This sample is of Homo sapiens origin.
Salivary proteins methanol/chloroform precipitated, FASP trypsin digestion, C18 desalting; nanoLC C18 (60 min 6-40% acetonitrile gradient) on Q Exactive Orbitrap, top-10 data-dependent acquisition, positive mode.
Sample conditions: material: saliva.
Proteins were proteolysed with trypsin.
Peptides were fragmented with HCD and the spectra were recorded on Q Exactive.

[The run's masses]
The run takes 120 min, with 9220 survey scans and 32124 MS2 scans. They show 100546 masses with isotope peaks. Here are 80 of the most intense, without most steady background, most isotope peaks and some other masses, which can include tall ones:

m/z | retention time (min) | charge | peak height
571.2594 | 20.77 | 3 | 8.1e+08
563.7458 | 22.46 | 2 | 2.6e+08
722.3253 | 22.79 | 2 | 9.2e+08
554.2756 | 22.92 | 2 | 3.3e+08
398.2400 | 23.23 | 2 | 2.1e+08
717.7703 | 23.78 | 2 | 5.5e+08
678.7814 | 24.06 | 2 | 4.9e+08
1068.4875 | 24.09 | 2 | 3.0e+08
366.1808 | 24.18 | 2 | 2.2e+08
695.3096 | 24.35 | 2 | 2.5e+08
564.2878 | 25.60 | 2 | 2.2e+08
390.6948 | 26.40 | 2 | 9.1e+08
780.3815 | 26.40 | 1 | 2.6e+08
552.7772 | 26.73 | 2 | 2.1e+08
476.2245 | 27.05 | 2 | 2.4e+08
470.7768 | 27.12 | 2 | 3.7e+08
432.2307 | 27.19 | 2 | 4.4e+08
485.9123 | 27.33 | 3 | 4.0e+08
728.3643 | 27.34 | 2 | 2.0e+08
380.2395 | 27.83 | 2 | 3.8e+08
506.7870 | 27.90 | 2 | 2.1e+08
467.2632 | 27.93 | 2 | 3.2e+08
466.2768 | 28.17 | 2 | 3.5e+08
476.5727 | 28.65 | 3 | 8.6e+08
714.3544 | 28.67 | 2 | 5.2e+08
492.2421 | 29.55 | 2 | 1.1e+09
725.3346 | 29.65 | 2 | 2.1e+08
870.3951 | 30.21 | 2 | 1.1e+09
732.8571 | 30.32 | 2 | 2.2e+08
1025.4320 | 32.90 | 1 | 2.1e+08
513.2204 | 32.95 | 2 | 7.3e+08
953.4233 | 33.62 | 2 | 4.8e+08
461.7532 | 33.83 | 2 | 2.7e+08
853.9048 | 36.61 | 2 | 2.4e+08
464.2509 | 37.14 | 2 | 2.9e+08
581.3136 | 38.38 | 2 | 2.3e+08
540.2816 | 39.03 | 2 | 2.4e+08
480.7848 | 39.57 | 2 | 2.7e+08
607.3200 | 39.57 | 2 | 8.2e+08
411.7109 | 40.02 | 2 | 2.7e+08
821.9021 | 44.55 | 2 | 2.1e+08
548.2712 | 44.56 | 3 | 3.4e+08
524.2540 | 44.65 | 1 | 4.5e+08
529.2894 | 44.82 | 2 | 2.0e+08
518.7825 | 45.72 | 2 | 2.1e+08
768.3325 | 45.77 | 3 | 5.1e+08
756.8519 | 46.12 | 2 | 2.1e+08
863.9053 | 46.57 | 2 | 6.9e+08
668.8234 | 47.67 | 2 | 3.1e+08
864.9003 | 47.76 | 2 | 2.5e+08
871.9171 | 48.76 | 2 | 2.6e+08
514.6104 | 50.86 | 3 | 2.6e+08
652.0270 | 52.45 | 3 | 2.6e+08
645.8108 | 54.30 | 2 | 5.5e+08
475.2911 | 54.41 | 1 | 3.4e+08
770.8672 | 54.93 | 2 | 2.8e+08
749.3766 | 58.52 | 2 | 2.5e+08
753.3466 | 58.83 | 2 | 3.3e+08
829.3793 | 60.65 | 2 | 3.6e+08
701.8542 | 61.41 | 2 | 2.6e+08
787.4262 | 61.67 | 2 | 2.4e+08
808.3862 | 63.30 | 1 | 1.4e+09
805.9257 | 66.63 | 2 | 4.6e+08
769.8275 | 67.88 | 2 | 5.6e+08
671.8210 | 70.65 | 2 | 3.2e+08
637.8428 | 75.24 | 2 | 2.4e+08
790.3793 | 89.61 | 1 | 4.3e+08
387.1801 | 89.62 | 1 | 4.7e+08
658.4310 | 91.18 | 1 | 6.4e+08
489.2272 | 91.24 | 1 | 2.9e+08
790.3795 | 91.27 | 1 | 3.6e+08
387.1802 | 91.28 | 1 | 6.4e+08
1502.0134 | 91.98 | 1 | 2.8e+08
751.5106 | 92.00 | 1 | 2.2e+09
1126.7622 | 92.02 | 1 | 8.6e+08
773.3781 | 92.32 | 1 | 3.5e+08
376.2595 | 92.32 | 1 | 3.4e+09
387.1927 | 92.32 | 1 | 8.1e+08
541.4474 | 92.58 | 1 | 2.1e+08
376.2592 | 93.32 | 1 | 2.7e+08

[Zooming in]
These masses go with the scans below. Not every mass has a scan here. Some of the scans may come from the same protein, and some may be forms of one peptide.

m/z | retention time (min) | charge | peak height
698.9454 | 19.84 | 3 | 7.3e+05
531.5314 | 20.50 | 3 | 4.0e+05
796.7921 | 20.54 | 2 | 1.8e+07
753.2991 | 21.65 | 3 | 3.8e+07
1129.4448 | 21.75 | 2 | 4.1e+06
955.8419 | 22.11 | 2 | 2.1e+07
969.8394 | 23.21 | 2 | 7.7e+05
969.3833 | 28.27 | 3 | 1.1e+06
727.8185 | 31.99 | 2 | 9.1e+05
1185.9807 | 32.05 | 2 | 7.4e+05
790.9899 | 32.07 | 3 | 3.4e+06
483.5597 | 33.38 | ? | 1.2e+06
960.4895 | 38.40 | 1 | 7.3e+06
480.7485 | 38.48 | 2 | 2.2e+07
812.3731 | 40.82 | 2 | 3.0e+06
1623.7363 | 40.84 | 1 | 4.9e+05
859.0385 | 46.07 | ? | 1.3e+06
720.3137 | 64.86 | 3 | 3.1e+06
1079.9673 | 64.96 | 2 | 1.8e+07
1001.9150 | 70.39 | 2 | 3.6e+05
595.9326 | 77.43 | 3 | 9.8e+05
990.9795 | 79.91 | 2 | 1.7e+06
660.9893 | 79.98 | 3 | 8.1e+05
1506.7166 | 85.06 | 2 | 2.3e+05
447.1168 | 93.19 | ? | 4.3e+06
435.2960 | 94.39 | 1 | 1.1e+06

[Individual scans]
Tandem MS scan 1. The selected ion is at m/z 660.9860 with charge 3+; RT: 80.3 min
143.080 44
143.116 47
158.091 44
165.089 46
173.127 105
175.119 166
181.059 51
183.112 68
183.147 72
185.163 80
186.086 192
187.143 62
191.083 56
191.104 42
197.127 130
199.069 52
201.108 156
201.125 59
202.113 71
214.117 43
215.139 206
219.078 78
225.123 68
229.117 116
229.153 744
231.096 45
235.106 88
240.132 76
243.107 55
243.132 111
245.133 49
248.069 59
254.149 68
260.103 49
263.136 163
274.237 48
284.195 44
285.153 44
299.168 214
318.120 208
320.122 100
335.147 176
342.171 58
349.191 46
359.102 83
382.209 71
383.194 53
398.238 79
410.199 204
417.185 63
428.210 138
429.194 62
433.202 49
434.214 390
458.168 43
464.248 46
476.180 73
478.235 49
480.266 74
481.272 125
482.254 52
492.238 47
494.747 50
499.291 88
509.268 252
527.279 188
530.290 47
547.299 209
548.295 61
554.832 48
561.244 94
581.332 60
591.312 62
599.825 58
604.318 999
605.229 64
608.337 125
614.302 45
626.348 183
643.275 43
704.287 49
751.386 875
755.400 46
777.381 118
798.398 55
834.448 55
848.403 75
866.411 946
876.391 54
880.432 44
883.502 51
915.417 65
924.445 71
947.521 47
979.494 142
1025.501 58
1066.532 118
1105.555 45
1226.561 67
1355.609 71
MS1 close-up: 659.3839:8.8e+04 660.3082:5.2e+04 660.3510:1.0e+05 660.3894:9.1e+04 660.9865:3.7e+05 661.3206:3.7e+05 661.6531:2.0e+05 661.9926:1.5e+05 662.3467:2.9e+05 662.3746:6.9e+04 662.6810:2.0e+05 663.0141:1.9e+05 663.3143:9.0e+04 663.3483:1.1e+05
Labelled peaks: 175.119 y1 | 335.147 y2 | 434.214 y3 | 547.299 y4 | 604.318 y5 | 751.386 y6 | 866.411 y7 | 979.494 y8 | 1066.532 y9 | 1226.561 y10 | 1355.609 y11 | 777.381 y13++ | 243.132 b2 | 428.210 b4 | 527.279 b5 | 626.348 b6 | 755.400 b7 | 915.417 b8 | 158.091 y1-NH3 | 318.120 y2-NH3 | 417.185 y3-NH3 | 848.403 y7-H2O | 225.123 b2-H2O | 410.199 b4-H2O | 509.268 b5-H2O | 608.337 b6-H2O | 215.139 a2 | 186.086 internal-GQ | 229.117 internal-VE | 248.069 internal-C[Carbamidomethyl]S | 260.103 internal-VC[Carbamidomethyl] | 285.153 internal-GQV | 299.168 internal-LGQ | 320.122 internal-DFG | 398.238 internal-LGQV | 476.180 internal-VEC[Carbamidomethyl]S
First choice: ELGQVVEC[Carbamidomethyl]SLDFGLVC[Carbamidomethyl]R [99%]
Source protein: Mucin-5B (MUC5B, Q9HC84)

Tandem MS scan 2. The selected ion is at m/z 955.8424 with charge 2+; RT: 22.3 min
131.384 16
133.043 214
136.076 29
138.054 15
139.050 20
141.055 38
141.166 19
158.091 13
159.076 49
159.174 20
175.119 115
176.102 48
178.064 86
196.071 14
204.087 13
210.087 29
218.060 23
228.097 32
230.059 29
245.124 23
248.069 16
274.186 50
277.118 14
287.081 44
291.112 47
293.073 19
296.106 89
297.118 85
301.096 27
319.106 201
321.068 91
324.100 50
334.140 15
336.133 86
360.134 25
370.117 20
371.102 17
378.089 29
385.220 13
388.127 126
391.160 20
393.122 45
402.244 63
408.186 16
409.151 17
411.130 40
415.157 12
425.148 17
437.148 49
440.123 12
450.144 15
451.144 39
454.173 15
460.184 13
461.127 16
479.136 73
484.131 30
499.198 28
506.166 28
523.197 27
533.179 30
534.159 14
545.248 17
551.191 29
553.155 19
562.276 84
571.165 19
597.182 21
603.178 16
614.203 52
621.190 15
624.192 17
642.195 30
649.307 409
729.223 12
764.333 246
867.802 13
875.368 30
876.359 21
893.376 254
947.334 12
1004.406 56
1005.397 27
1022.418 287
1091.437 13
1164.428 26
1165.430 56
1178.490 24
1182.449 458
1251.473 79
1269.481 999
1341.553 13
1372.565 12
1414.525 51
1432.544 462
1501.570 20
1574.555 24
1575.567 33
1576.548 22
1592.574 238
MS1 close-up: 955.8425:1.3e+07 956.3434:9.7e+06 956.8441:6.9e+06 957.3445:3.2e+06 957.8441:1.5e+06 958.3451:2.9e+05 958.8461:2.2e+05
Labelled peaks: 175.119 y1 | 274.186 y2 | 402.244 y3 | 562.276 y4 | 649.307 y5 | 764.333 y6 | 893.376 y7 | 1022.418 y8 | 1182.449 y9 | 1269.481 y10 | 1432.544 y11 | 1592.574 y12 | 159.076 b2 | 319.106 b3 | 479.136 b4 | 642.195 b5 | 158.091 y1-NH3 | 385.220 y3-NH3 | 545.248 y4-NH3 | 875.368 y7-H2O | 1004.406 y8-H2O | 1005.397 y8-NH3 | 1164.428 y9-H2O | 1165.430 y9-NH3 | 1251.473 y10-H2O | 1414.525 y11-H2O | 1574.555 y12-H2O | 867.802 y13-H2O++ | 301.096 b3-H2O | 461.127 b4-H2O | 624.192 b5-H2O | 291.112 a3 | 451.144 a4 | 614.203 a5 | 947.334 parent-NH3++ | 218.060 internal-GC[Carbamidomethyl] | 230.059 internal-SC[Carbamidomethyl]-H2O | 248.069 internal-SC[Carbamidomethyl] | 293.073 internal-C[Carbamidomethyl]C[Carbamidomethyl]-CO | 296.106 internal-C[Carbamidomethyl]Y-CO | 321.068 internal-C[Carbamidomethyl]C[Carbamidomethyl] | 324.100 internal-C[Carbamidomethyl]Y | 378.089 internal-GC[Carbamidomethyl]C[Carbamidomethyl] | 393.122 internal-C[Carbamidomethyl]YS-H2O | 411.130 internal-C[Carbamidomethyl]YS | 484.131 internal-C[Carbamidomethyl]C[Carbamidomethyl]Y | 571.165 internal-C[Carbamidomethyl]C[Carbamidomethyl]YS | 133.043 C(cam) immonium | 136.076 Y immonium | 1575.567 y12-H2O M+1
First choice: TGC[Carbamidomethyl]C[Carbamidomethyl]YSC[Carbamidomethyl]EEDSC[Carbamidomethyl]QVR [99%]
Source protein: Mucin-5B (MUC5B, Q9HC84)

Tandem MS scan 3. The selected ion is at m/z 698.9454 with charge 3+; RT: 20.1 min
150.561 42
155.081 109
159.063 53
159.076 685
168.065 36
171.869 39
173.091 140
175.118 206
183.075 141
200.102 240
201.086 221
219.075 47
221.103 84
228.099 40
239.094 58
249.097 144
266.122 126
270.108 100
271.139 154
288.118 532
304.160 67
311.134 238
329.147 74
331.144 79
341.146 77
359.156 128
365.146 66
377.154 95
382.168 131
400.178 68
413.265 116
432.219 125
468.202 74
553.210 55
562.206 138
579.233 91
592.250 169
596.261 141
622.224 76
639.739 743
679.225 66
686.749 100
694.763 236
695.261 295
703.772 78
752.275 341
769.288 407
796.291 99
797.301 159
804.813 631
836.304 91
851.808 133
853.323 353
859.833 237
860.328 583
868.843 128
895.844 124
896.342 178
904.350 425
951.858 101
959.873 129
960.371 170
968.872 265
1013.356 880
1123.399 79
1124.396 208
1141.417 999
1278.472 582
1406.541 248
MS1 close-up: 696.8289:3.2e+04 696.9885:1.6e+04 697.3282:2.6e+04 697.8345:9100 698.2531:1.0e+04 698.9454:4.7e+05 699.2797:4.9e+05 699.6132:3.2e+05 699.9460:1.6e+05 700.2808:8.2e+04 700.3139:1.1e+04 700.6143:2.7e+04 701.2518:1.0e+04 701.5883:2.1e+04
Labelled peaks: 175.118 y1 | 304.160 y2 | 432.219 y3 | 592.250 y4 | 752.275 y5 | 853.323 y6 | 1013.356 y7 | 1141.417 y8 | 1278.472 y9 | 639.739 y9++ | 1406.541 y10 | 703.772 y10++ | 769.288 y11++ | 804.813 y12++ | 868.843 y13++ | 904.350 y14++ | 968.872 y15++ | 159.076 b2 | 288.118 b3 | 359.156 b4 | 896.342 b15++ | 836.304 y6-NH3 | 1123.399 y8-H2O | 1124.396 y8-NH3 | 562.206 y8-H2O++ | 694.763 y10-H2O++ | 695.261 y10-NH3++ | 796.291 y12-NH3++ | 859.833 y13-H2O++ | 860.328 y13-NH3++ | 895.844 y14-NH3++ | 959.873 y15-H2O++ | 960.371 y15-NH3++ | 270.108 b3-H2O | 341.146 b4-H2O | 951.858 b16-H2O++ | 173.091 internal-AE-CO | 183.075 internal-AE-H2O | 200.102 internal-AQ | 201.086 internal-AE | 266.122 internal-QH | 271.139 internal-AQA | 311.134 internal-EAQ-H2O | 329.147 internal-EAQ | 331.144 internal-QAM | 400.178 internal-AEAQ | 468.202 internal-AMQH
First choice: SAEAQAMQHQC[Carbamidomethyl]TC[Carbamidomethyl]C[Carbamidomethyl]QER [99%]
Source protein: Mucin-5B (MUC5B, Q9HC84)

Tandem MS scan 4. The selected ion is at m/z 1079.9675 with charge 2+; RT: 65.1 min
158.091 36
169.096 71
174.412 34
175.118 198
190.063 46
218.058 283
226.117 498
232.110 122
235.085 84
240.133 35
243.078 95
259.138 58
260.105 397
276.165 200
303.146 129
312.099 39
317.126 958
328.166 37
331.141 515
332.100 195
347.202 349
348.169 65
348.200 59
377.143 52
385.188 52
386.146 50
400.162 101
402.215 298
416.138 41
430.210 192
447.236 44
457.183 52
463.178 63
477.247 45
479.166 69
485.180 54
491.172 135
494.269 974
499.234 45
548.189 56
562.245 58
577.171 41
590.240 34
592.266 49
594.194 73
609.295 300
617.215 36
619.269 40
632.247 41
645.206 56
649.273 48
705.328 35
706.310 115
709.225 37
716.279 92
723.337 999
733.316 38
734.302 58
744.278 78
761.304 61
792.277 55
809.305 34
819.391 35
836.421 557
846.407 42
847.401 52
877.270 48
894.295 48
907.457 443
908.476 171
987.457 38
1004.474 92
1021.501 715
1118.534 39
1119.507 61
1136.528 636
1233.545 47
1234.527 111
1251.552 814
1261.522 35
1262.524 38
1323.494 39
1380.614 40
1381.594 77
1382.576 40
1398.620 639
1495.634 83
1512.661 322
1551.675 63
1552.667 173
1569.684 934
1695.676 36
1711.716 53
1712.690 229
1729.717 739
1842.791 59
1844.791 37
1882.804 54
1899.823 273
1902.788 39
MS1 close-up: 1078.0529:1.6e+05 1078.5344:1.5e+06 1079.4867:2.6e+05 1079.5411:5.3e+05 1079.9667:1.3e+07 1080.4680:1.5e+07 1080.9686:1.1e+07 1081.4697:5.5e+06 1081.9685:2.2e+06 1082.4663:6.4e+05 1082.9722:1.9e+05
Labelled peaks: 175.118 y1 | 276.165 y2 | 347.202 y3 | 494.269 y4 | 609.295 y5 | 723.337 y6 | 836.421 y7 | 907.457 y8 | 1021.501 y9 | 1136.528 y10 | 1251.552 y11 | 1398.620 y12 | 1512.661 y13 | 1569.684 y14 | 1729.717 y15 | 1842.791 y16 | 1899.823 y17 | 260.105 b2 | 317.126 b3 | 430.210 b4 | 590.240 b5 | 761.304 b7 | 1323.494 b12 | 158.091 y1-NH3 | 259.138 y2-NH3 | 477.247 y4-NH3 | 592.266 y5-NH3 | 705.328 y6-H2O | 706.310 y6-NH3 | 819.391 y7-NH3 | 1004.474 y9-NH3 | 1119.507 y10-NH3 | 1233.545 y11-H2O | 1234.527 y11-NH3 | 1380.614 y12-H2O | 1381.594 y12-NH3 | 1495.634 y13-NH3 | 1551.675 y14-H2O | 1552.667 y14-NH3 | 1711.716 y15-H2O | 1712.690 y15-NH3 | 1882.804 y17-NH3 | 744.278 b7-NH3 | 232.110 a2 | 402.215 a4 | 562.245 a5 | 190.063 internal-C[Carbamidomethyl]G-CO | 218.058 internal-C[Carbamidomethyl]G | 331.141 internal-C[Carbamidomethyl]GL | 332.100 internal-C[Carbamidomethyl]GN | 377.143 internal-NFD | 416.138 internal-DDNA | 479.166 internal-C[Carbamidomethyl]GNF | 491.172 internal-C[Carbamidomethyl]GLC[Carbamidomethyl]
First choice: VC[Carbamidomethyl]GLC[Carbamidomethyl]GNFDDNAINDFATR [99%]
Source protein: Mucin-5B (MUC5B, Q9HC84)

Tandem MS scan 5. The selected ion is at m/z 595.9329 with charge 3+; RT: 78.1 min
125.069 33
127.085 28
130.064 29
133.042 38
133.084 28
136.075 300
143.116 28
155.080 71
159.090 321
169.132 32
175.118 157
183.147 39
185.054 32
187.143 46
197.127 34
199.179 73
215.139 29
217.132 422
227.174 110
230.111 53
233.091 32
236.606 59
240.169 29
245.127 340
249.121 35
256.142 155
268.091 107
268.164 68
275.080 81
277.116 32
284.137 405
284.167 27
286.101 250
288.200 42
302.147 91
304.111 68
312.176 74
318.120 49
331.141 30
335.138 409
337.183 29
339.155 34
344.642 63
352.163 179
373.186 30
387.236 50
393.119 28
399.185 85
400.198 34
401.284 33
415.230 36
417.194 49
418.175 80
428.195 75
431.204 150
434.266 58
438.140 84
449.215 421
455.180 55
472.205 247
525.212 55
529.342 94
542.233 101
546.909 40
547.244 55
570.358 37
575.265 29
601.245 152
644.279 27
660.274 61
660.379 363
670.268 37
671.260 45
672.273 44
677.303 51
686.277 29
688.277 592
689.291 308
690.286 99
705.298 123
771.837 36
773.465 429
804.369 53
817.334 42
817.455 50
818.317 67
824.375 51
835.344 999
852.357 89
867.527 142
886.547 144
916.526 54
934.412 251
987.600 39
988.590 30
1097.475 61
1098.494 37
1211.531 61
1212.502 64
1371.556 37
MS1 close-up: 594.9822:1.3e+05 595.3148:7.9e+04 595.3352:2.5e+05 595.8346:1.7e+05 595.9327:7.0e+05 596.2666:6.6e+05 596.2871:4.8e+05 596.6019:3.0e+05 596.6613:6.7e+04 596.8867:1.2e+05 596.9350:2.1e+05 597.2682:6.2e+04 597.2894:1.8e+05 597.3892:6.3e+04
Labelled peaks: 175.118 y1 | 472.205 y3 | 236.606 y3++ | 601.245 y4 | 688.277 y5 | 344.642 y5++ | 835.344 y6 | 418.175 y6++ | 934.412 y7 | 1097.475 y8 | 1371.556 y10 | 686.277 y10++ | 546.909 y13+++ | 245.127 b2 | 302.147 b3 | 415.230 b4 | 575.265 b5 | 852.357 b7 | 1098.494 b9 | 318.120 y2-NH3 | 455.180 y3-NH3 | 670.268 y5-H2O | 817.334 y6-H2O | 818.317 y6-NH3 | 284.137 b3-H2O | 672.273 b6-NH3 | 217.132 a2 | 387.236 a4 | 127.085 internal-PG-CO | 155.080 internal-PG | 268.164 internal-PGL | 275.080 internal-C[Carbamidomethyl]N | 331.141 internal-GLC[Carbamidomethyl] | 428.195 internal-PGLC[Carbamidomethyl] | 438.140 internal-C[Carbamidomethyl]NY | 542.233 internal-PGLC[Carbamidomethyl]N | 705.298 internal-PGLC[Carbamidomethyl]NY | 133.042 C(cam) immonium | 136.075 Y immonium | 547.244 y13+++ M+1
First choice: FPGLC[Carbamidomethyl]NYVFSEHC[Carbamidomethyl]R [99%]
Source protein: Mucin-5B (MUC5B, Q9HC84)

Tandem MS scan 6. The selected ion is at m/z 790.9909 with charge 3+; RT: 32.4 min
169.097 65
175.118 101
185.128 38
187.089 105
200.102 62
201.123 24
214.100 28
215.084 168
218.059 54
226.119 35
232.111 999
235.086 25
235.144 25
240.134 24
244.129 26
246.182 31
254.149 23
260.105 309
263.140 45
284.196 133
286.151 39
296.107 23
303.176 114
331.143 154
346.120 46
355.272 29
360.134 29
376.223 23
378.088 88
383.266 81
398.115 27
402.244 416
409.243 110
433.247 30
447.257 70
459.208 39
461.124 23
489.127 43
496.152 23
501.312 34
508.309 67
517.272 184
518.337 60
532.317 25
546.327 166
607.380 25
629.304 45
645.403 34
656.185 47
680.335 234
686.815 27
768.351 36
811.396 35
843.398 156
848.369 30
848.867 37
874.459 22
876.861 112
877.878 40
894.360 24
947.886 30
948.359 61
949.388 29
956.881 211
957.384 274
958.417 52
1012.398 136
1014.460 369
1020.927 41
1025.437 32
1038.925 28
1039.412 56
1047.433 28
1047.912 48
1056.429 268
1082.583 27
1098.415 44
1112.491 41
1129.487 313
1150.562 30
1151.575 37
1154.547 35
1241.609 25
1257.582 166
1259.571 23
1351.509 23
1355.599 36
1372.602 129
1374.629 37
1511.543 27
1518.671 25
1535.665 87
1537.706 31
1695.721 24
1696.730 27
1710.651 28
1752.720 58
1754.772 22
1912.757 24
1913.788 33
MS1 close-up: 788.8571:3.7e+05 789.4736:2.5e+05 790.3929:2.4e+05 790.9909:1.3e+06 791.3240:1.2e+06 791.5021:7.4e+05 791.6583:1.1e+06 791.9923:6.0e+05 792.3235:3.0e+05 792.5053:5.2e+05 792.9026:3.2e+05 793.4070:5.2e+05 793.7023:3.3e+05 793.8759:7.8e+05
Labelled peaks: 175.118 y1 | 303.176 y3 | 402.244 y4 | 517.272 y5 | 680.335 y6 | 843.398 y7 | 1014.460 y9 | 1129.487 y10 | 1257.582 y11 | 1372.602 y12 | 686.815 y12++ | 1535.665 y13 | 1695.721 y14 | 1752.720 y15 | 876.861 y15++ | 1912.757 y16 | 956.881 y16++ | 1056.429 y18++ | 260.105 b2 | 331.143 b3 | 286.151 y3-NH3 | 947.886 y16-H2O++ | 948.359 y16-NH3++ | 1012.398 y17-NH3++ | 1047.433 y18-H2O++ | 1047.912 y18-NH3++ | 1511.543 b13-NH3 | 232.111 a2 | 200.102 internal-AQ | 218.059 internal-C[Carbamidomethyl]G | 244.129 internal-DK | 360.134 internal-AQC[Carbamidomethyl] | 378.088 internal-C[Carbamidomethyl]GC[Carbamidomethyl] | 496.152 internal-GC[Carbamidomethyl]YD | 957.384 y16++ M+1 | 1696.730 y14 M+1
First choice: C[Carbamidomethyl]VAQC[Carbamidomethyl]GC[Carbamidomethyl]YDKDGNYYDVGAR [99%]
Source protein: Mucin-5B (MUC5B, Q9HC84)

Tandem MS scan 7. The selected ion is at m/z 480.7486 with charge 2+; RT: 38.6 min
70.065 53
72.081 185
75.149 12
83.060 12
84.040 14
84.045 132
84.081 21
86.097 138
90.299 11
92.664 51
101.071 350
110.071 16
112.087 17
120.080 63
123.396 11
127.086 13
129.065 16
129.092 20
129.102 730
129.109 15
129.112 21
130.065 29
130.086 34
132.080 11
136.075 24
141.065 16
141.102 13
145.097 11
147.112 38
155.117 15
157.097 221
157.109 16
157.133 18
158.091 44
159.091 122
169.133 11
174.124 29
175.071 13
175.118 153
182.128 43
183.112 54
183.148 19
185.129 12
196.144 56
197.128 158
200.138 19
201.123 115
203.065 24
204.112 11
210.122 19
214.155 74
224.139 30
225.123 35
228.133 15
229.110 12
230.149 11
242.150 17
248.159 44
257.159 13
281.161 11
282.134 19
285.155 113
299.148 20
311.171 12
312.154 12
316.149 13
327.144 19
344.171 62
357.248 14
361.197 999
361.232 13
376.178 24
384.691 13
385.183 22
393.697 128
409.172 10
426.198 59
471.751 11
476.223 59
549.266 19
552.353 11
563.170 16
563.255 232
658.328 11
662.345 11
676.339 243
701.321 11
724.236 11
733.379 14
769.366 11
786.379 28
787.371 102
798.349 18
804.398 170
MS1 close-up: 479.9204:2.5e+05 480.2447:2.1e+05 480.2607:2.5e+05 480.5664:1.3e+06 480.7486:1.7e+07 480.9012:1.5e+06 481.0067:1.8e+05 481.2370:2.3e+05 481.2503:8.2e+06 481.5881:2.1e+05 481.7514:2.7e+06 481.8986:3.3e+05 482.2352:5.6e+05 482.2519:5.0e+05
Labelled peaks: 175.118 y1 | 361.197 y2 | 476.223 y3 | 563.255 y4 | 282.134 y4++ | 676.339 y5 | 804.398 y6 | 157.097 b2 | 285.155 b3 | 786.379 b7 | 157.109 y1-H2O | 158.091 y1-NH3 | 344.171 y2-NH3 | 658.328 y5-H2O | 787.371 y6-NH3 | 393.697 y6-H2O++ | 129.102 a2 | 257.159 a3 | 175.071 internal-SD-CO | 183.112 internal-LS-H2O | 200.138 internal-VQ-CO | 201.123 internal-LS | 203.065 internal-SD | 214.155 internal-QL-CO | 228.133 internal-VQ | 242.150 internal-QL | 316.149 internal-LSD | 72.081 V immonium | 84.045 Q-NH3 immonium | 86.097 L/I immonium | 101.071 Q immonium | 112.087 R-NH3 immonium | 129.112 R immonium | 159.091 W immonium
First choice: GVQLSDWR [99%]
Source protein: Mucin-5B (MUC5B, Q9HC84)

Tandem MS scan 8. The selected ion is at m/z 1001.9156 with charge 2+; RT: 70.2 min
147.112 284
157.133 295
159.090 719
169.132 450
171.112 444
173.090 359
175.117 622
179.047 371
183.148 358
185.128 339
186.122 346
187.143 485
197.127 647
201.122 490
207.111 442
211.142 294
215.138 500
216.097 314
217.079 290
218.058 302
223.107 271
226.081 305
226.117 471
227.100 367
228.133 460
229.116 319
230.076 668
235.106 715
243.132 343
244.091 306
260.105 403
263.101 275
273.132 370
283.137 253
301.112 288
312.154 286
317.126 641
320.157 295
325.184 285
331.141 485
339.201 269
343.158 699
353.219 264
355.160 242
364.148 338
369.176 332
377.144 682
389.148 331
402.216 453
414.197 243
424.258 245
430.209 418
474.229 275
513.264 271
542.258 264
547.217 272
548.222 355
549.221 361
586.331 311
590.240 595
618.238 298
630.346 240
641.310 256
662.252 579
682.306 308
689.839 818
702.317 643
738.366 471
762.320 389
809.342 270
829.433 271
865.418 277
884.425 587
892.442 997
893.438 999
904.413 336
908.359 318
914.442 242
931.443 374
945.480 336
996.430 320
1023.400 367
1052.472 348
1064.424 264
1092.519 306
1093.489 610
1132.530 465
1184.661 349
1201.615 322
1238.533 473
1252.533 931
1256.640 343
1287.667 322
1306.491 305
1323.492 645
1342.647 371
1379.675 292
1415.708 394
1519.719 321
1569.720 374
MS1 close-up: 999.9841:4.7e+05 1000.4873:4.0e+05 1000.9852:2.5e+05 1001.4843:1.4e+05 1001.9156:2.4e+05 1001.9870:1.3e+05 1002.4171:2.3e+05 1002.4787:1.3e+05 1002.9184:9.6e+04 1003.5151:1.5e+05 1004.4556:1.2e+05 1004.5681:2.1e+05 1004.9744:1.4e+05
Compared with scan 4, this peptide measures about 156.10 Da lighter. Recurring here: that scan's b2, b3, b4, b5 and b12.
Labelled peaks: 260.105 b2 | 317.126 b3 | 430.209 b4 | 590.240 b5 | 908.359 b8 | 1023.400 b9 | 1323.492 b12 | 173.090 y2-H2O | 320.157 y3-H2O | 549.221 y5-H2O | 1306.491 b12-NH3 | 402.216 a4
First choice: VC[Carbamidomethyl]GLC[Carbamidomethyl]GNFDDNAINDFAT [85%]
Source protein: Mucin-5B (MUC5B, Q9HC84)

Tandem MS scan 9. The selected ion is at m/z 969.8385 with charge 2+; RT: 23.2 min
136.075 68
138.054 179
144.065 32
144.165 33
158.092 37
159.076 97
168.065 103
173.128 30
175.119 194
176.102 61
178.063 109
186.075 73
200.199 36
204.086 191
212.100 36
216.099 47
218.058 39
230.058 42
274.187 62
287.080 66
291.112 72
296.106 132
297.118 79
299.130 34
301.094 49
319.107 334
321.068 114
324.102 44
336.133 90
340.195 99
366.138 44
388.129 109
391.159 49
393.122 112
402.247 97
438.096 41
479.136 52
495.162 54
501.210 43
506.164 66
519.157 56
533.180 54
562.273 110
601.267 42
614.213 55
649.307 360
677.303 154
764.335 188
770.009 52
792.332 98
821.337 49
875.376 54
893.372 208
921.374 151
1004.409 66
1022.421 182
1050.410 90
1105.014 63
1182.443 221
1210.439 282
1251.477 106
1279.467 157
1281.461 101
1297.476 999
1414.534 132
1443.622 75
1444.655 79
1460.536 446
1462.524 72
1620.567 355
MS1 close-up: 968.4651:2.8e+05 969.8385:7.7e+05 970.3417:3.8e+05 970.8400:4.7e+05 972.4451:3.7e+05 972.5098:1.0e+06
Relative to scan 2, this peptide measures about 27.99 Da heavier. The peaks in common include that scan's y2, y3, y4, y5, y6, y7, y8 and y9. Shifted by that mass: that scan's y10 to 1297.476, y11 to 1460.536, y12 to 1620.567.
Labelled peaks: 175.119 y1 | 274.187 y2 | 402.247 y3 | 562.273 y4 | 649.307 y5 | 764.335 y6 | 893.372 y7 | 1022.421 y8 | 1182.443 y9 | 1297.476 y10 | 1460.536 y11 | 1620.567 y12 | 159.076 b2 | 319.107 b3 | 479.136 b4 | 158.092 y1-NH3 | 875.376 y7-H2O | 1004.409 y8-H2O | 1279.467 y10-H2O | 301.094 b3-H2O | 291.112 a3 | 218.058 internal-GC[Carbamidomethyl] | 296.106 internal-C[Carbamidomethyl]Y-CO | 321.068 internal-C[Carbamidomethyl]C[Carbamidomethyl] | 324.102 internal-C[Carbamidomethyl]Y | 136.075 Y immonium
First choice: TGC[Carbamidomethyl]C[Carbamidomethyl]YS[Formyl]C[Carbamidomethyl]EEDSC[Carbamidomethyl]QVR [90%]
Source protein: Mucin-5B (MUC5B, Q9HC84)

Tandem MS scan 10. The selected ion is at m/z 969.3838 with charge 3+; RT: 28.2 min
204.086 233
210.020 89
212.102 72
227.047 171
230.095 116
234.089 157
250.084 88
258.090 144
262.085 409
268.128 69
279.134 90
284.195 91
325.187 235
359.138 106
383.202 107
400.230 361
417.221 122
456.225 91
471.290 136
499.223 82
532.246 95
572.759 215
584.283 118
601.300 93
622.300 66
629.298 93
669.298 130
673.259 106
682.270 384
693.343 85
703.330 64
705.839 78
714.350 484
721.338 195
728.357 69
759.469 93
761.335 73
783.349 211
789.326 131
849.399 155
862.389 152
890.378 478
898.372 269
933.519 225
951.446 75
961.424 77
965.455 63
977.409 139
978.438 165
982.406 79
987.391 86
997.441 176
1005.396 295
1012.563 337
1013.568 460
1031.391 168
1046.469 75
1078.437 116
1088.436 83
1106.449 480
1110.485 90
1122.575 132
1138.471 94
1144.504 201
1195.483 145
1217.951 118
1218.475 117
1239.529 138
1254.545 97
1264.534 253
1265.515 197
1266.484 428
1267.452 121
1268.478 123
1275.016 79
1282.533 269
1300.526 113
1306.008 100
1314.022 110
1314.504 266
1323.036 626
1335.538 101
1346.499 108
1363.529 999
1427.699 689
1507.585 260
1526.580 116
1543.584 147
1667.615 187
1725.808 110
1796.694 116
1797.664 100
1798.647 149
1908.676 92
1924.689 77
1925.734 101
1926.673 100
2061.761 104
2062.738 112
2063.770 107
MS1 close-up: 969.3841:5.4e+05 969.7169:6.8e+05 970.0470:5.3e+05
Labelled peaks: 400.230 y3 | 629.298 y5 | 789.326 y6 | 890.378 y7 | 1005.396 y8 | 1106.449 y9 | 1266.484 y10 | 1363.529 y11 | 682.270 y11++ | 1507.585 y13 | 1667.615 y14 | 1796.694 y15 | 1924.689 y16 | 2061.761 y17 | 1031.391 y17++ | 1217.951 y20++ | 1323.036 y22++ | 262.085 b2 | 359.138 b3 | 982.406 b8 | 1110.485 b9 | 1239.529 b10 | 1543.584 b13 | 383.202 y3-NH3 | 987.391 y8-H2O | 1088.436 y9-H2O | 1346.499 y11-NH3 | 673.259 y11-H2O++ | 1265.515 y21-H2O++ | 1314.022 y22-H2O++ | 1314.504 y22-NH3++ | 1526.580 b13-NH3 | 234.089 a2 | 212.102 internal-NP | 230.095 internal-C[Carbamidomethyl]P-CO | 258.090 internal-C[Carbamidomethyl]P | 325.187 internal-PLN | 456.225 internal-PLNM | 584.283 internal-PLNMQ | 721.338 internal-PLNMQH
First choice: TC[Carbamidomethyl]PLNMQHQEC[Carbamidomethyl]GSPC[Carbamidomethyl]TDTC[Carbamidomethyl]S[Formyl]NPQR [55%] / TC[Carbamidomethyl]PLNMQHQEC[Carbamidomethyl]GSPC[Carbamidomethyl]TDT[Formyl]C[Carbamidomethyl]SNPQR [30%]
Positional isomers that this scan does not fully resolve.
Source protein: Mucin-5B (MUC5B, Q9HC84)

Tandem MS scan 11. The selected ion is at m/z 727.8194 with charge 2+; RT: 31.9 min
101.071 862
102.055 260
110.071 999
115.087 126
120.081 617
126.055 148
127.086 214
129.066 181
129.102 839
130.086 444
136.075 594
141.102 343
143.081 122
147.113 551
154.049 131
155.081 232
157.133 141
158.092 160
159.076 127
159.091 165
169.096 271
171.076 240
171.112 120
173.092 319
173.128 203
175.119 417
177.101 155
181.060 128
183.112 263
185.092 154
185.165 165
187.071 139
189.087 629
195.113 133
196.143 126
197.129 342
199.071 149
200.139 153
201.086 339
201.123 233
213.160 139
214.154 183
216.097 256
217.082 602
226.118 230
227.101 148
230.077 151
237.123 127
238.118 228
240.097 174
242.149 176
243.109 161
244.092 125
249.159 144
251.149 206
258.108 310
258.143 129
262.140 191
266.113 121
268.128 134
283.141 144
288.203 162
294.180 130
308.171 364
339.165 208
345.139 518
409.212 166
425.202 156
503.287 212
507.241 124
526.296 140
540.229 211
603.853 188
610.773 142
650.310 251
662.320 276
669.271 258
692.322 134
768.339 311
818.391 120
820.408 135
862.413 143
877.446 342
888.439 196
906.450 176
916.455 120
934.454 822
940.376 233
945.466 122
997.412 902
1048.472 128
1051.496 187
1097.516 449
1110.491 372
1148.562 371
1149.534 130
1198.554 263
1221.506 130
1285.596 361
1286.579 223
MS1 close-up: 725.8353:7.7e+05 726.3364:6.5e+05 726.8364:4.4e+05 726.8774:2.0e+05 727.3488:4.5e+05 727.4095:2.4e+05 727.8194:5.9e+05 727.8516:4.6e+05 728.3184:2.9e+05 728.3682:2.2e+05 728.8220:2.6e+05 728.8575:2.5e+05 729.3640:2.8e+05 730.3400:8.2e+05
Labelled peaks: 147.113 y1 | 262.140 y2 | 425.202 y3 | 540.229 y4 | 669.271 y5 | 768.339 y6 | 997.412 y9 | 1110.491 y10 | 217.082 b2 | 345.139 b3 | 129.102 y1-H2O | 130.086 y1-NH3 | 610.773 y11-H2O++ | 199.071 b2-H2O | 189.087 a2 | 230.077 internal-GGD | 101.071 Q immonium | 102.055 E immonium | 136.075 Y immonium
First choice: SEQLGGDVES[Formyl]YDK [90%]
Source protein: Mucin-5B (MUC5B, Q9HC84)

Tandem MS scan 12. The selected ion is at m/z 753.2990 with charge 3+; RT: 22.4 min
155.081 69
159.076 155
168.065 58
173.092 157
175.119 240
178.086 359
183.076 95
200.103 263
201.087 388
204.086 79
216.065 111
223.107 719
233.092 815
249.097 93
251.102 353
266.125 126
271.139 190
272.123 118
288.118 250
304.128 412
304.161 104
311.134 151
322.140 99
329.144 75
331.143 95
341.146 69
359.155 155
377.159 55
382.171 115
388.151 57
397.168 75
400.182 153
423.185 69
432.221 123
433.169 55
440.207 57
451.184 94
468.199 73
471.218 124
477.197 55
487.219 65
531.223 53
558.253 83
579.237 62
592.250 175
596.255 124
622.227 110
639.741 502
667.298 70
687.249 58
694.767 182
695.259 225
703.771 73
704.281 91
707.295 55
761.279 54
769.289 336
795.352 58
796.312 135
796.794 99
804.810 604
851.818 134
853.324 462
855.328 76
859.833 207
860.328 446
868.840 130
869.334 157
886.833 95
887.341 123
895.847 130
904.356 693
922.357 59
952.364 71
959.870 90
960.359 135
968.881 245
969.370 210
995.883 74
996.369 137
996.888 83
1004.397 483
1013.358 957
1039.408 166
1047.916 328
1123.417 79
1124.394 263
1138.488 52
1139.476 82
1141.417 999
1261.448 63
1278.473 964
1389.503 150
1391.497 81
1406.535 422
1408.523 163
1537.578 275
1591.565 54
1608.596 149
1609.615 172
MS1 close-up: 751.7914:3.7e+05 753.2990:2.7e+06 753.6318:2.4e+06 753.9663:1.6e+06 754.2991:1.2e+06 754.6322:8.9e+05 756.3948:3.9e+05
Against scan 3, the neutral mass is about 163.06 Da heavier. The peaks in common include scan 3's y9++, y10, y10++, y11++, y12++, y13++, y14++ and y15++. Shifted by that mass: scan 3's b2 to 322.140 (b3 here), b3 to 451.184 (b4 here).
Labelled peaks: 175.119 y1 | 304.161 y2 | 432.221 y3 | 592.250 y4 | 853.324 y6 | 1013.358 y7 | 1141.417 y8 | 1278.473 y9 | 639.741 y9++ | 1406.535 y10 | 703.771 y10++ | 1537.578 y11 | 769.289 y11++ | 1608.596 y12 | 804.810 y12++ | 868.840 y13++ | 904.356 y14++ | 968.881 y15++ | 1004.397 y16++ | 1047.916 y17++ | 251.102 b2 | 322.140 b3 | 451.184 b4 | 288.118 y4-NH3++ | 1123.417 y8-H2O | 1124.394 y8-NH3 | 1261.448 y9-NH3 | 1389.503 y10-NH3 | 695.259 y10-NH3++ | 859.833 y13-H2O++ | 860.328 y13-NH3++ | 895.847 y14-NH3++ | 959.870 y15-H2O++ | 960.359 y15-NH3++ | 995.883 y16-NH3++ | 1039.408 y17-NH3++ | 233.092 b2-H2O | 304.128 b3-H2O | 433.169 b4-H2O | 704.281 b7-NH3 | 694.767 b12-NH3++ | 223.107 a2 | 423.185 a4 | 159.076 internal-SA | 173.092 internal-AE-CO | 183.076 internal-AE-H2O | 200.103 internal-AQ | 201.087 internal-AE | 266.125 internal-QH | 271.139 internal-AQA | 272.123 internal-AEA | 311.134 internal-EAQ-H2O | 329.144 internal-EAQ | 331.143 internal-QAM | 359.155 internal-SAEA | 397.168 internal-MQH | 400.182 internal-AEAQ | 468.199 internal-AMQH | 869.334 y13++ M+1
First choice: YSAEAQAMQHQC[Carbamidomethyl]TC[Carbamidomethyl]C[Carbamidomethyl]QER [99%]
Source protein: Mucin-5B (MUC5B, Q9HC84)

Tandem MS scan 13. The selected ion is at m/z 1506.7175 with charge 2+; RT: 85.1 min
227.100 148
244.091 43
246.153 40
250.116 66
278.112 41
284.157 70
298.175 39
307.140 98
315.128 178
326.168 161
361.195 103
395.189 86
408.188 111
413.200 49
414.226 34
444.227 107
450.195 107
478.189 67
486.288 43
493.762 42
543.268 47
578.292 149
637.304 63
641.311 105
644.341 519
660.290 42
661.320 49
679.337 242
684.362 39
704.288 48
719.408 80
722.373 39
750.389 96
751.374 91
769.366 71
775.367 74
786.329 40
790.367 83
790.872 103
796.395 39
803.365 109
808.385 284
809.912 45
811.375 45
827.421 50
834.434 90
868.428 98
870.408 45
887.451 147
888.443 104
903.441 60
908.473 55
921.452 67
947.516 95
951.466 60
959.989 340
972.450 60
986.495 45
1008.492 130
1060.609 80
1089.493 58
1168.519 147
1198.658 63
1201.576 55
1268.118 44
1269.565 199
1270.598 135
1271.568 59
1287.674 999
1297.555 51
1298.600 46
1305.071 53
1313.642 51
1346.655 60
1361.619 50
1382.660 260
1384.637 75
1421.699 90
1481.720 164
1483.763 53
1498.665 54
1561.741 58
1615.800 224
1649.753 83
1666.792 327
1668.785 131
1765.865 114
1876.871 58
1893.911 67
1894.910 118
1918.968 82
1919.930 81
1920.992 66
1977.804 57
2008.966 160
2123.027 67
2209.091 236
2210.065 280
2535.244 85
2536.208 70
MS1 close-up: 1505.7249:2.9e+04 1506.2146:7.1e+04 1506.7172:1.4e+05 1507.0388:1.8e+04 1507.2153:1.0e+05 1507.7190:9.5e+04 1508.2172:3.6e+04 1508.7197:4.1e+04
Labelled peaks: 307.140 y2 | 408.188 y3 | 578.292 y5 | 679.337 y6 | 808.385 y7 | 921.452 y8 | 1008.492 y9 | 1168.519 y10 | 1269.565 y11 | 1382.660 y12 | 1481.720 y13 | 1666.792 y15 | 1765.865 y16 | 1894.910 y17 | 2123.027 y19 | 2210.065 y20 | 2535.244 y23 | 1268.118 y23++ | 315.128 b3 | 478.189 b4 | 704.288 b6 | 803.365 b7 | 661.320 y6-H2O | 790.367 y7-H2O | 903.441 y8-H2O | 796.395 y14-H2O++ | 1649.753 y15-NH3 | 1876.871 y17-H2O | 786.329 b7-NH3 | 450.195 a4 | 326.168 internal-PEV | 413.200 internal-PEVS | 641.311 internal-PEVSID
First choice: AENYPEVSIDQ[Deamidated]VGQVLTC[Carbamidomethyl]SLETGLTC[Carbamidomethyl]K [60%] / AENYPEVSIDQVGQVLTC[Carbamidomethyl]SLETGLTC[Carbamidomethyl]K selected as M+1 [30%]
The 1 Da shift has two readings: isotope or deamidation.
Source protein: Mucin-5B (MUC5B, Q9HC84)

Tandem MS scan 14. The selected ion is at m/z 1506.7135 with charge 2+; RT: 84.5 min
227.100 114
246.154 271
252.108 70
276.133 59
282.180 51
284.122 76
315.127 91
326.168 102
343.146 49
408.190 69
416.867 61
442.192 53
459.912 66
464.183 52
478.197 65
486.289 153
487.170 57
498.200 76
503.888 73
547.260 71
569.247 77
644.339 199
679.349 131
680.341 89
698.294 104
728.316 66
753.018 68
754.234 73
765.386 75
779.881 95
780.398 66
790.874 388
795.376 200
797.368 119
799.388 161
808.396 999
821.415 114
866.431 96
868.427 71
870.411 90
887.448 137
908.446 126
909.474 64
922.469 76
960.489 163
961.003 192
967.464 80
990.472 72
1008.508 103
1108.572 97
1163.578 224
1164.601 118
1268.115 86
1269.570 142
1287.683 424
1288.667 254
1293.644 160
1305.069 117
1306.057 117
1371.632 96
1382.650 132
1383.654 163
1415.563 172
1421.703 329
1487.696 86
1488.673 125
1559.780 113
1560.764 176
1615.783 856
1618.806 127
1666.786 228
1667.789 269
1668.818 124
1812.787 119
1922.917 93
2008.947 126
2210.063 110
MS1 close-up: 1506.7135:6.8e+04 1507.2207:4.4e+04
Labelled peaks: 408.190 y3 | 679.349 y6 | 808.396 y7 | 1008.508 y9 | 1269.570 y11 | 1382.650 y12 | 1667.789 y15 | 2210.063 y20 | 1268.115 y23++ | 315.127 b3 | 478.197 b4 | 797.368 y14-NH3++ | 326.168 internal-PEV | 1383.654 y12 M+1
First choice: AENYPEVSIDQVGQ[Deamidated]VLTC[Carbamidomethyl]SLETGLTC[Carbamidomethyl]K [65%] / AENYPEVSIDQ[Deamidated]VGQVLTC[Carbamidomethyl]SLETGLTC[Carbamidomethyl]K [15%]
Positional isomers that this scan does not fully resolve.
Source protein: Mucin-5B (MUC5B, Q9HC84), if the peptide is right

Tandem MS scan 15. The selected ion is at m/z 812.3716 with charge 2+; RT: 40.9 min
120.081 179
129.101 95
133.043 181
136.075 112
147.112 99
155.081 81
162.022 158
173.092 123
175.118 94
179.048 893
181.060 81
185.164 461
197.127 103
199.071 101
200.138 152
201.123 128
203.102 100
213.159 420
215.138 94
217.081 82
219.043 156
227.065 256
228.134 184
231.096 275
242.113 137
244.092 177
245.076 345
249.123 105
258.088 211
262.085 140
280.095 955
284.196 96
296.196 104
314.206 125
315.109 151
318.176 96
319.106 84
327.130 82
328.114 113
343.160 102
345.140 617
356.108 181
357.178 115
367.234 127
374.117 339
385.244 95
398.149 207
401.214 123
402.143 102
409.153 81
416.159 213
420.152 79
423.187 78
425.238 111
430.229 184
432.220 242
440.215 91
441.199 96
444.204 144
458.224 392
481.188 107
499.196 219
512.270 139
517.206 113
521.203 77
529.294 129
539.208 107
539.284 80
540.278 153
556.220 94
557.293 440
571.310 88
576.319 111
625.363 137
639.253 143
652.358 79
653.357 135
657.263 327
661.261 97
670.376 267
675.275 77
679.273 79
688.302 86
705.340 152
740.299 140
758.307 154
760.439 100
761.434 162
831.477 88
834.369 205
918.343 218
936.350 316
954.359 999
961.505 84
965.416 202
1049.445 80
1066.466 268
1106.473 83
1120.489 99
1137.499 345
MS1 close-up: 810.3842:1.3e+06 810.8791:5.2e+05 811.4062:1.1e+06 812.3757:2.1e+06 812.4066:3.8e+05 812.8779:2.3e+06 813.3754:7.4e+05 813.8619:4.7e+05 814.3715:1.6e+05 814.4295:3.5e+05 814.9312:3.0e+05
Labelled peaks: 179.048 y1 | 280.095 y2 | 539.208 y5 | 954.359 y9 | 213.159 b2 | 314.206 b3 | 557.293 b5 | 670.376 b6 | 262.085 y2-H2O | 420.152 y4-H2O | 521.203 y5-H2O | 679.273 y7-H2O | 936.350 y9-H2O | 1049.445 y10-H2O | 296.196 b3-H2O | 425.238 b4-H2O | 539.284 b5-H2O | 652.358 b6-H2O | 185.164 a2 | 529.294 a5 | 315.109 internal-PC[Carbamidomethyl]G | 319.106 internal-C[Carbamidomethyl]GT | 327.130 internal-TEN-H2O | 345.140 internal-TEN | 357.178 internal-ENI | 416.159 internal-PC[Carbamidomethyl]GT | 444.204 internal-VTEN | 458.224 internal-TENI | 517.206 internal-PC[Carbamidomethyl]GTT | 133.043 C(cam) immonium
First choice: IVTENIPC[Carbamidomethyl]GTTGTTC[Carbamidomethyl] [99%]
Source protein: Mucin-5B (MUC5B, Q9HC84)

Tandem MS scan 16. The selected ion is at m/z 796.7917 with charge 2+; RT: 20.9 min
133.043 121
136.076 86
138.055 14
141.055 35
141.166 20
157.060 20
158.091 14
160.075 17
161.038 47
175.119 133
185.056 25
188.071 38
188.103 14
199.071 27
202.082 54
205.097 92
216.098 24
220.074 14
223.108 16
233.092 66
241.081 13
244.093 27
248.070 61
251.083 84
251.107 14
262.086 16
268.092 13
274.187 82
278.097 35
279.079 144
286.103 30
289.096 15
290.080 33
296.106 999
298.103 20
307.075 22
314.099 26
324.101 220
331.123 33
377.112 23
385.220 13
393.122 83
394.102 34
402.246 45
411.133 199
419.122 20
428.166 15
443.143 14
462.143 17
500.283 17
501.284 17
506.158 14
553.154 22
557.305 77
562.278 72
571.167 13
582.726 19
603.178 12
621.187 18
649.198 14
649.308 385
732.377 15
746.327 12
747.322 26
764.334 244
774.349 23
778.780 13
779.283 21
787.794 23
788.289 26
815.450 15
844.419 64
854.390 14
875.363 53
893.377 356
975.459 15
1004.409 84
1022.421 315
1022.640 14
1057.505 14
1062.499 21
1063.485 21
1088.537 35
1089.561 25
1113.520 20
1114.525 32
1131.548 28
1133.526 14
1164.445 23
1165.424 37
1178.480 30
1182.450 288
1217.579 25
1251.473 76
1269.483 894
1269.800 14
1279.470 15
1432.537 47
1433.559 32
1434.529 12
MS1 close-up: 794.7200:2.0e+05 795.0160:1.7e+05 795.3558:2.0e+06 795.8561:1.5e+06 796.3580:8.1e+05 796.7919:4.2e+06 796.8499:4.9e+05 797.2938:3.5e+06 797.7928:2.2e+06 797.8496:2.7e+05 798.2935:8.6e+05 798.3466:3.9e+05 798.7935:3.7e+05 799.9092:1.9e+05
Against scan 2, this peptide measures about 318.10 Da lighter. The peaks in common include scan 2's y4, y5, y6, y7, y8, y9, y10 and y11. Shifted by that mass: that scan's b5 to 324.101 (b2 here).
Labelled peaks: 175.119 y1 | 274.187 y2 | 402.246 y3 | 562.278 y4 | 649.308 y5 | 764.334 y6 | 893.377 y7 | 1022.421 y8 | 1182.450 y9 | 1269.483 y10 | 1432.537 y11 | 324.101 b2 | 411.133 b3 | 571.167 b4 | 158.091 y1-NH3 | 385.220 y3-NH3 | 746.327 y6-H2O | 875.363 y7-H2O | 1004.409 y8-H2O | 1164.445 y9-H2O | 1165.424 y9-NH3 | 582.726 y9-H2O++ | 1251.473 y10-H2O | 393.122 b3-H2O | 553.154 b4-H2O | 133.043 a1 | 296.106 a2 | 787.794 parent-H2O++ | 220.074 internal-SC[Carbamidomethyl]-CO | 248.070 internal-SC[Carbamidomethyl] | 262.086 internal-C[Carbamidomethyl]E-CO | 289.096 internal-C[Carbamidomethyl]Q | 290.080 internal-C[Carbamidomethyl]E | 377.112 internal-SC[Carbamidomethyl]E | 419.122 internal-C[Carbamidomethyl]EE | 506.158 internal-SC[Carbamidomethyl]EE | 136.076 Y immonium | 788.289 parent-H2O++ M+1
First choice: C[Carbamidomethyl]YSC[Carbamidomethyl]EEDSC[Carbamidomethyl]QVR [99%]
Source protein: Mucin-5B (MUC5B, Q9HC84)

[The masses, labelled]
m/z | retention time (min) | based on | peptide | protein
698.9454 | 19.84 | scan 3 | SAEAQAMQHQC[Carbamidomethyl]TC[Carbamidomethyl]C[Carbamidomethyl]QER | MUC5B
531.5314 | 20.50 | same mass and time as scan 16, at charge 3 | C[Carbamidomethyl]YSC[Carbamidomethyl]EEDSC[Carbamidomethyl]QVR | MUC5B
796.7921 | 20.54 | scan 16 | C[Carbamidomethyl]YSC[Carbamidomethyl]EEDSC[Carbamidomethyl]QVR | MUC5B
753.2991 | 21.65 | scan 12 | YSAEAQAMQHQC[Carbamidomethyl]TC[Carbamidomethyl]C[Carbamidomethyl]QER | MUC5B
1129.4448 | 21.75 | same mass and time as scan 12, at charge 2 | YSAEAQAMQHQC[Carbamidomethyl]TC[Carbamidomethyl]C[Carbamidomethyl]QER | MUC5B
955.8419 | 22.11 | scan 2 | TGC[Carbamidomethyl]C[Carbamidomethyl]YSC[Carbamidomethyl]EEDSC[Carbamidomethyl]QVR | MUC5B
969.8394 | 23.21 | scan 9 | TGC[Carbamidomethyl]C[Carbamidomethyl]YS[Formyl]C[Carbamidomethyl]EEDSC[Carbamidomethyl]QVR | MUC5B
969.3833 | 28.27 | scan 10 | TC[Carbamidomethyl]PLNMQHQEC[Carbamidomethyl]GSPC[Carbamidomethyl]TDTC[Carbamidomethyl]S[Formyl]NPQR (site uncertain) | MUC5B
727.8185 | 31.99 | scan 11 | SEQLGGDVES[Formyl]YDK | MUC5B
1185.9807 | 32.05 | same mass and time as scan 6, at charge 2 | C[Carbamidomethyl]VAQC[Carbamidomethyl]GC[Carbamidomethyl]YDKDGNYYDVGAR | MUC5B
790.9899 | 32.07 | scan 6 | C[Carbamidomethyl]VAQC[Carbamidomethyl]GC[Carbamidomethyl]YDKDGNYYDVGAR | MUC5B
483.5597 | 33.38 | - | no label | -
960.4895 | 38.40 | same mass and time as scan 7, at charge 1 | GVQLSDWR | MUC5B
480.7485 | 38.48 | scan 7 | GVQLSDWR | MUC5B
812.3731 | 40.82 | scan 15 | IVTENIPC[Carbamidomethyl]GTTGTTC[Carbamidomethyl] | MUC5B
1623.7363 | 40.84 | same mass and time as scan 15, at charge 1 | IVTENIPC[Carbamidomethyl]GTTGTTC[Carbamidomethyl] | MUC5B
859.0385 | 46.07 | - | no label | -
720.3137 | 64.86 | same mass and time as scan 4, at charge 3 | VC[Carbamidomethyl]GLC[Carbamidomethyl]GNFDDNAINDFATR | MUC5B
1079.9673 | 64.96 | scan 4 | VC[Carbamidomethyl]GLC[Carbamidomethyl]GNFDDNAINDFATR | MUC5B
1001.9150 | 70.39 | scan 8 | VC[Carbamidomethyl]GLC[Carbamidomethyl]GNFDDNAINDFAT | MUC5B
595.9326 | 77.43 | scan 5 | FPGLC[Carbamidomethyl]NYVFSEHC[Carbamidomethyl]R | MUC5B
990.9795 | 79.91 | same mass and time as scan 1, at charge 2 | ELGQVVEC[Carbamidomethyl]SLDFGLVC[Carbamidomethyl]R | MUC5B
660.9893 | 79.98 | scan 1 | ELGQVVEC[Carbamidomethyl]SLDFGLVC[Carbamidomethyl]R | MUC5B
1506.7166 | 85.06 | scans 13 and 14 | AENYPEVSIDQVGQ[Deamidated]VLTC[Carbamidomethyl]SLETGLTC[Carbamidomethyl]K (uncertain) | MUC5B, if the peptide is right
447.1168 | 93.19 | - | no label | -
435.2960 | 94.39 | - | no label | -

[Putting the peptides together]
- Scans 1, 2, 3, 4, 5, 6, 7, 8, 9, 10, 11, 12, 13, 15 and 16: 14 peptides of Mucin-5B (MUC5B, Q9HC84). These scans cover residues 95-108, 328-351, 677-684, 937-951, 1022-1040, 1214-1233, 1520-1532, 1832-1858, 2372-2388, 5647-5661 and 5691-5708 of its 5762 residues. Scan 14 may belong here too.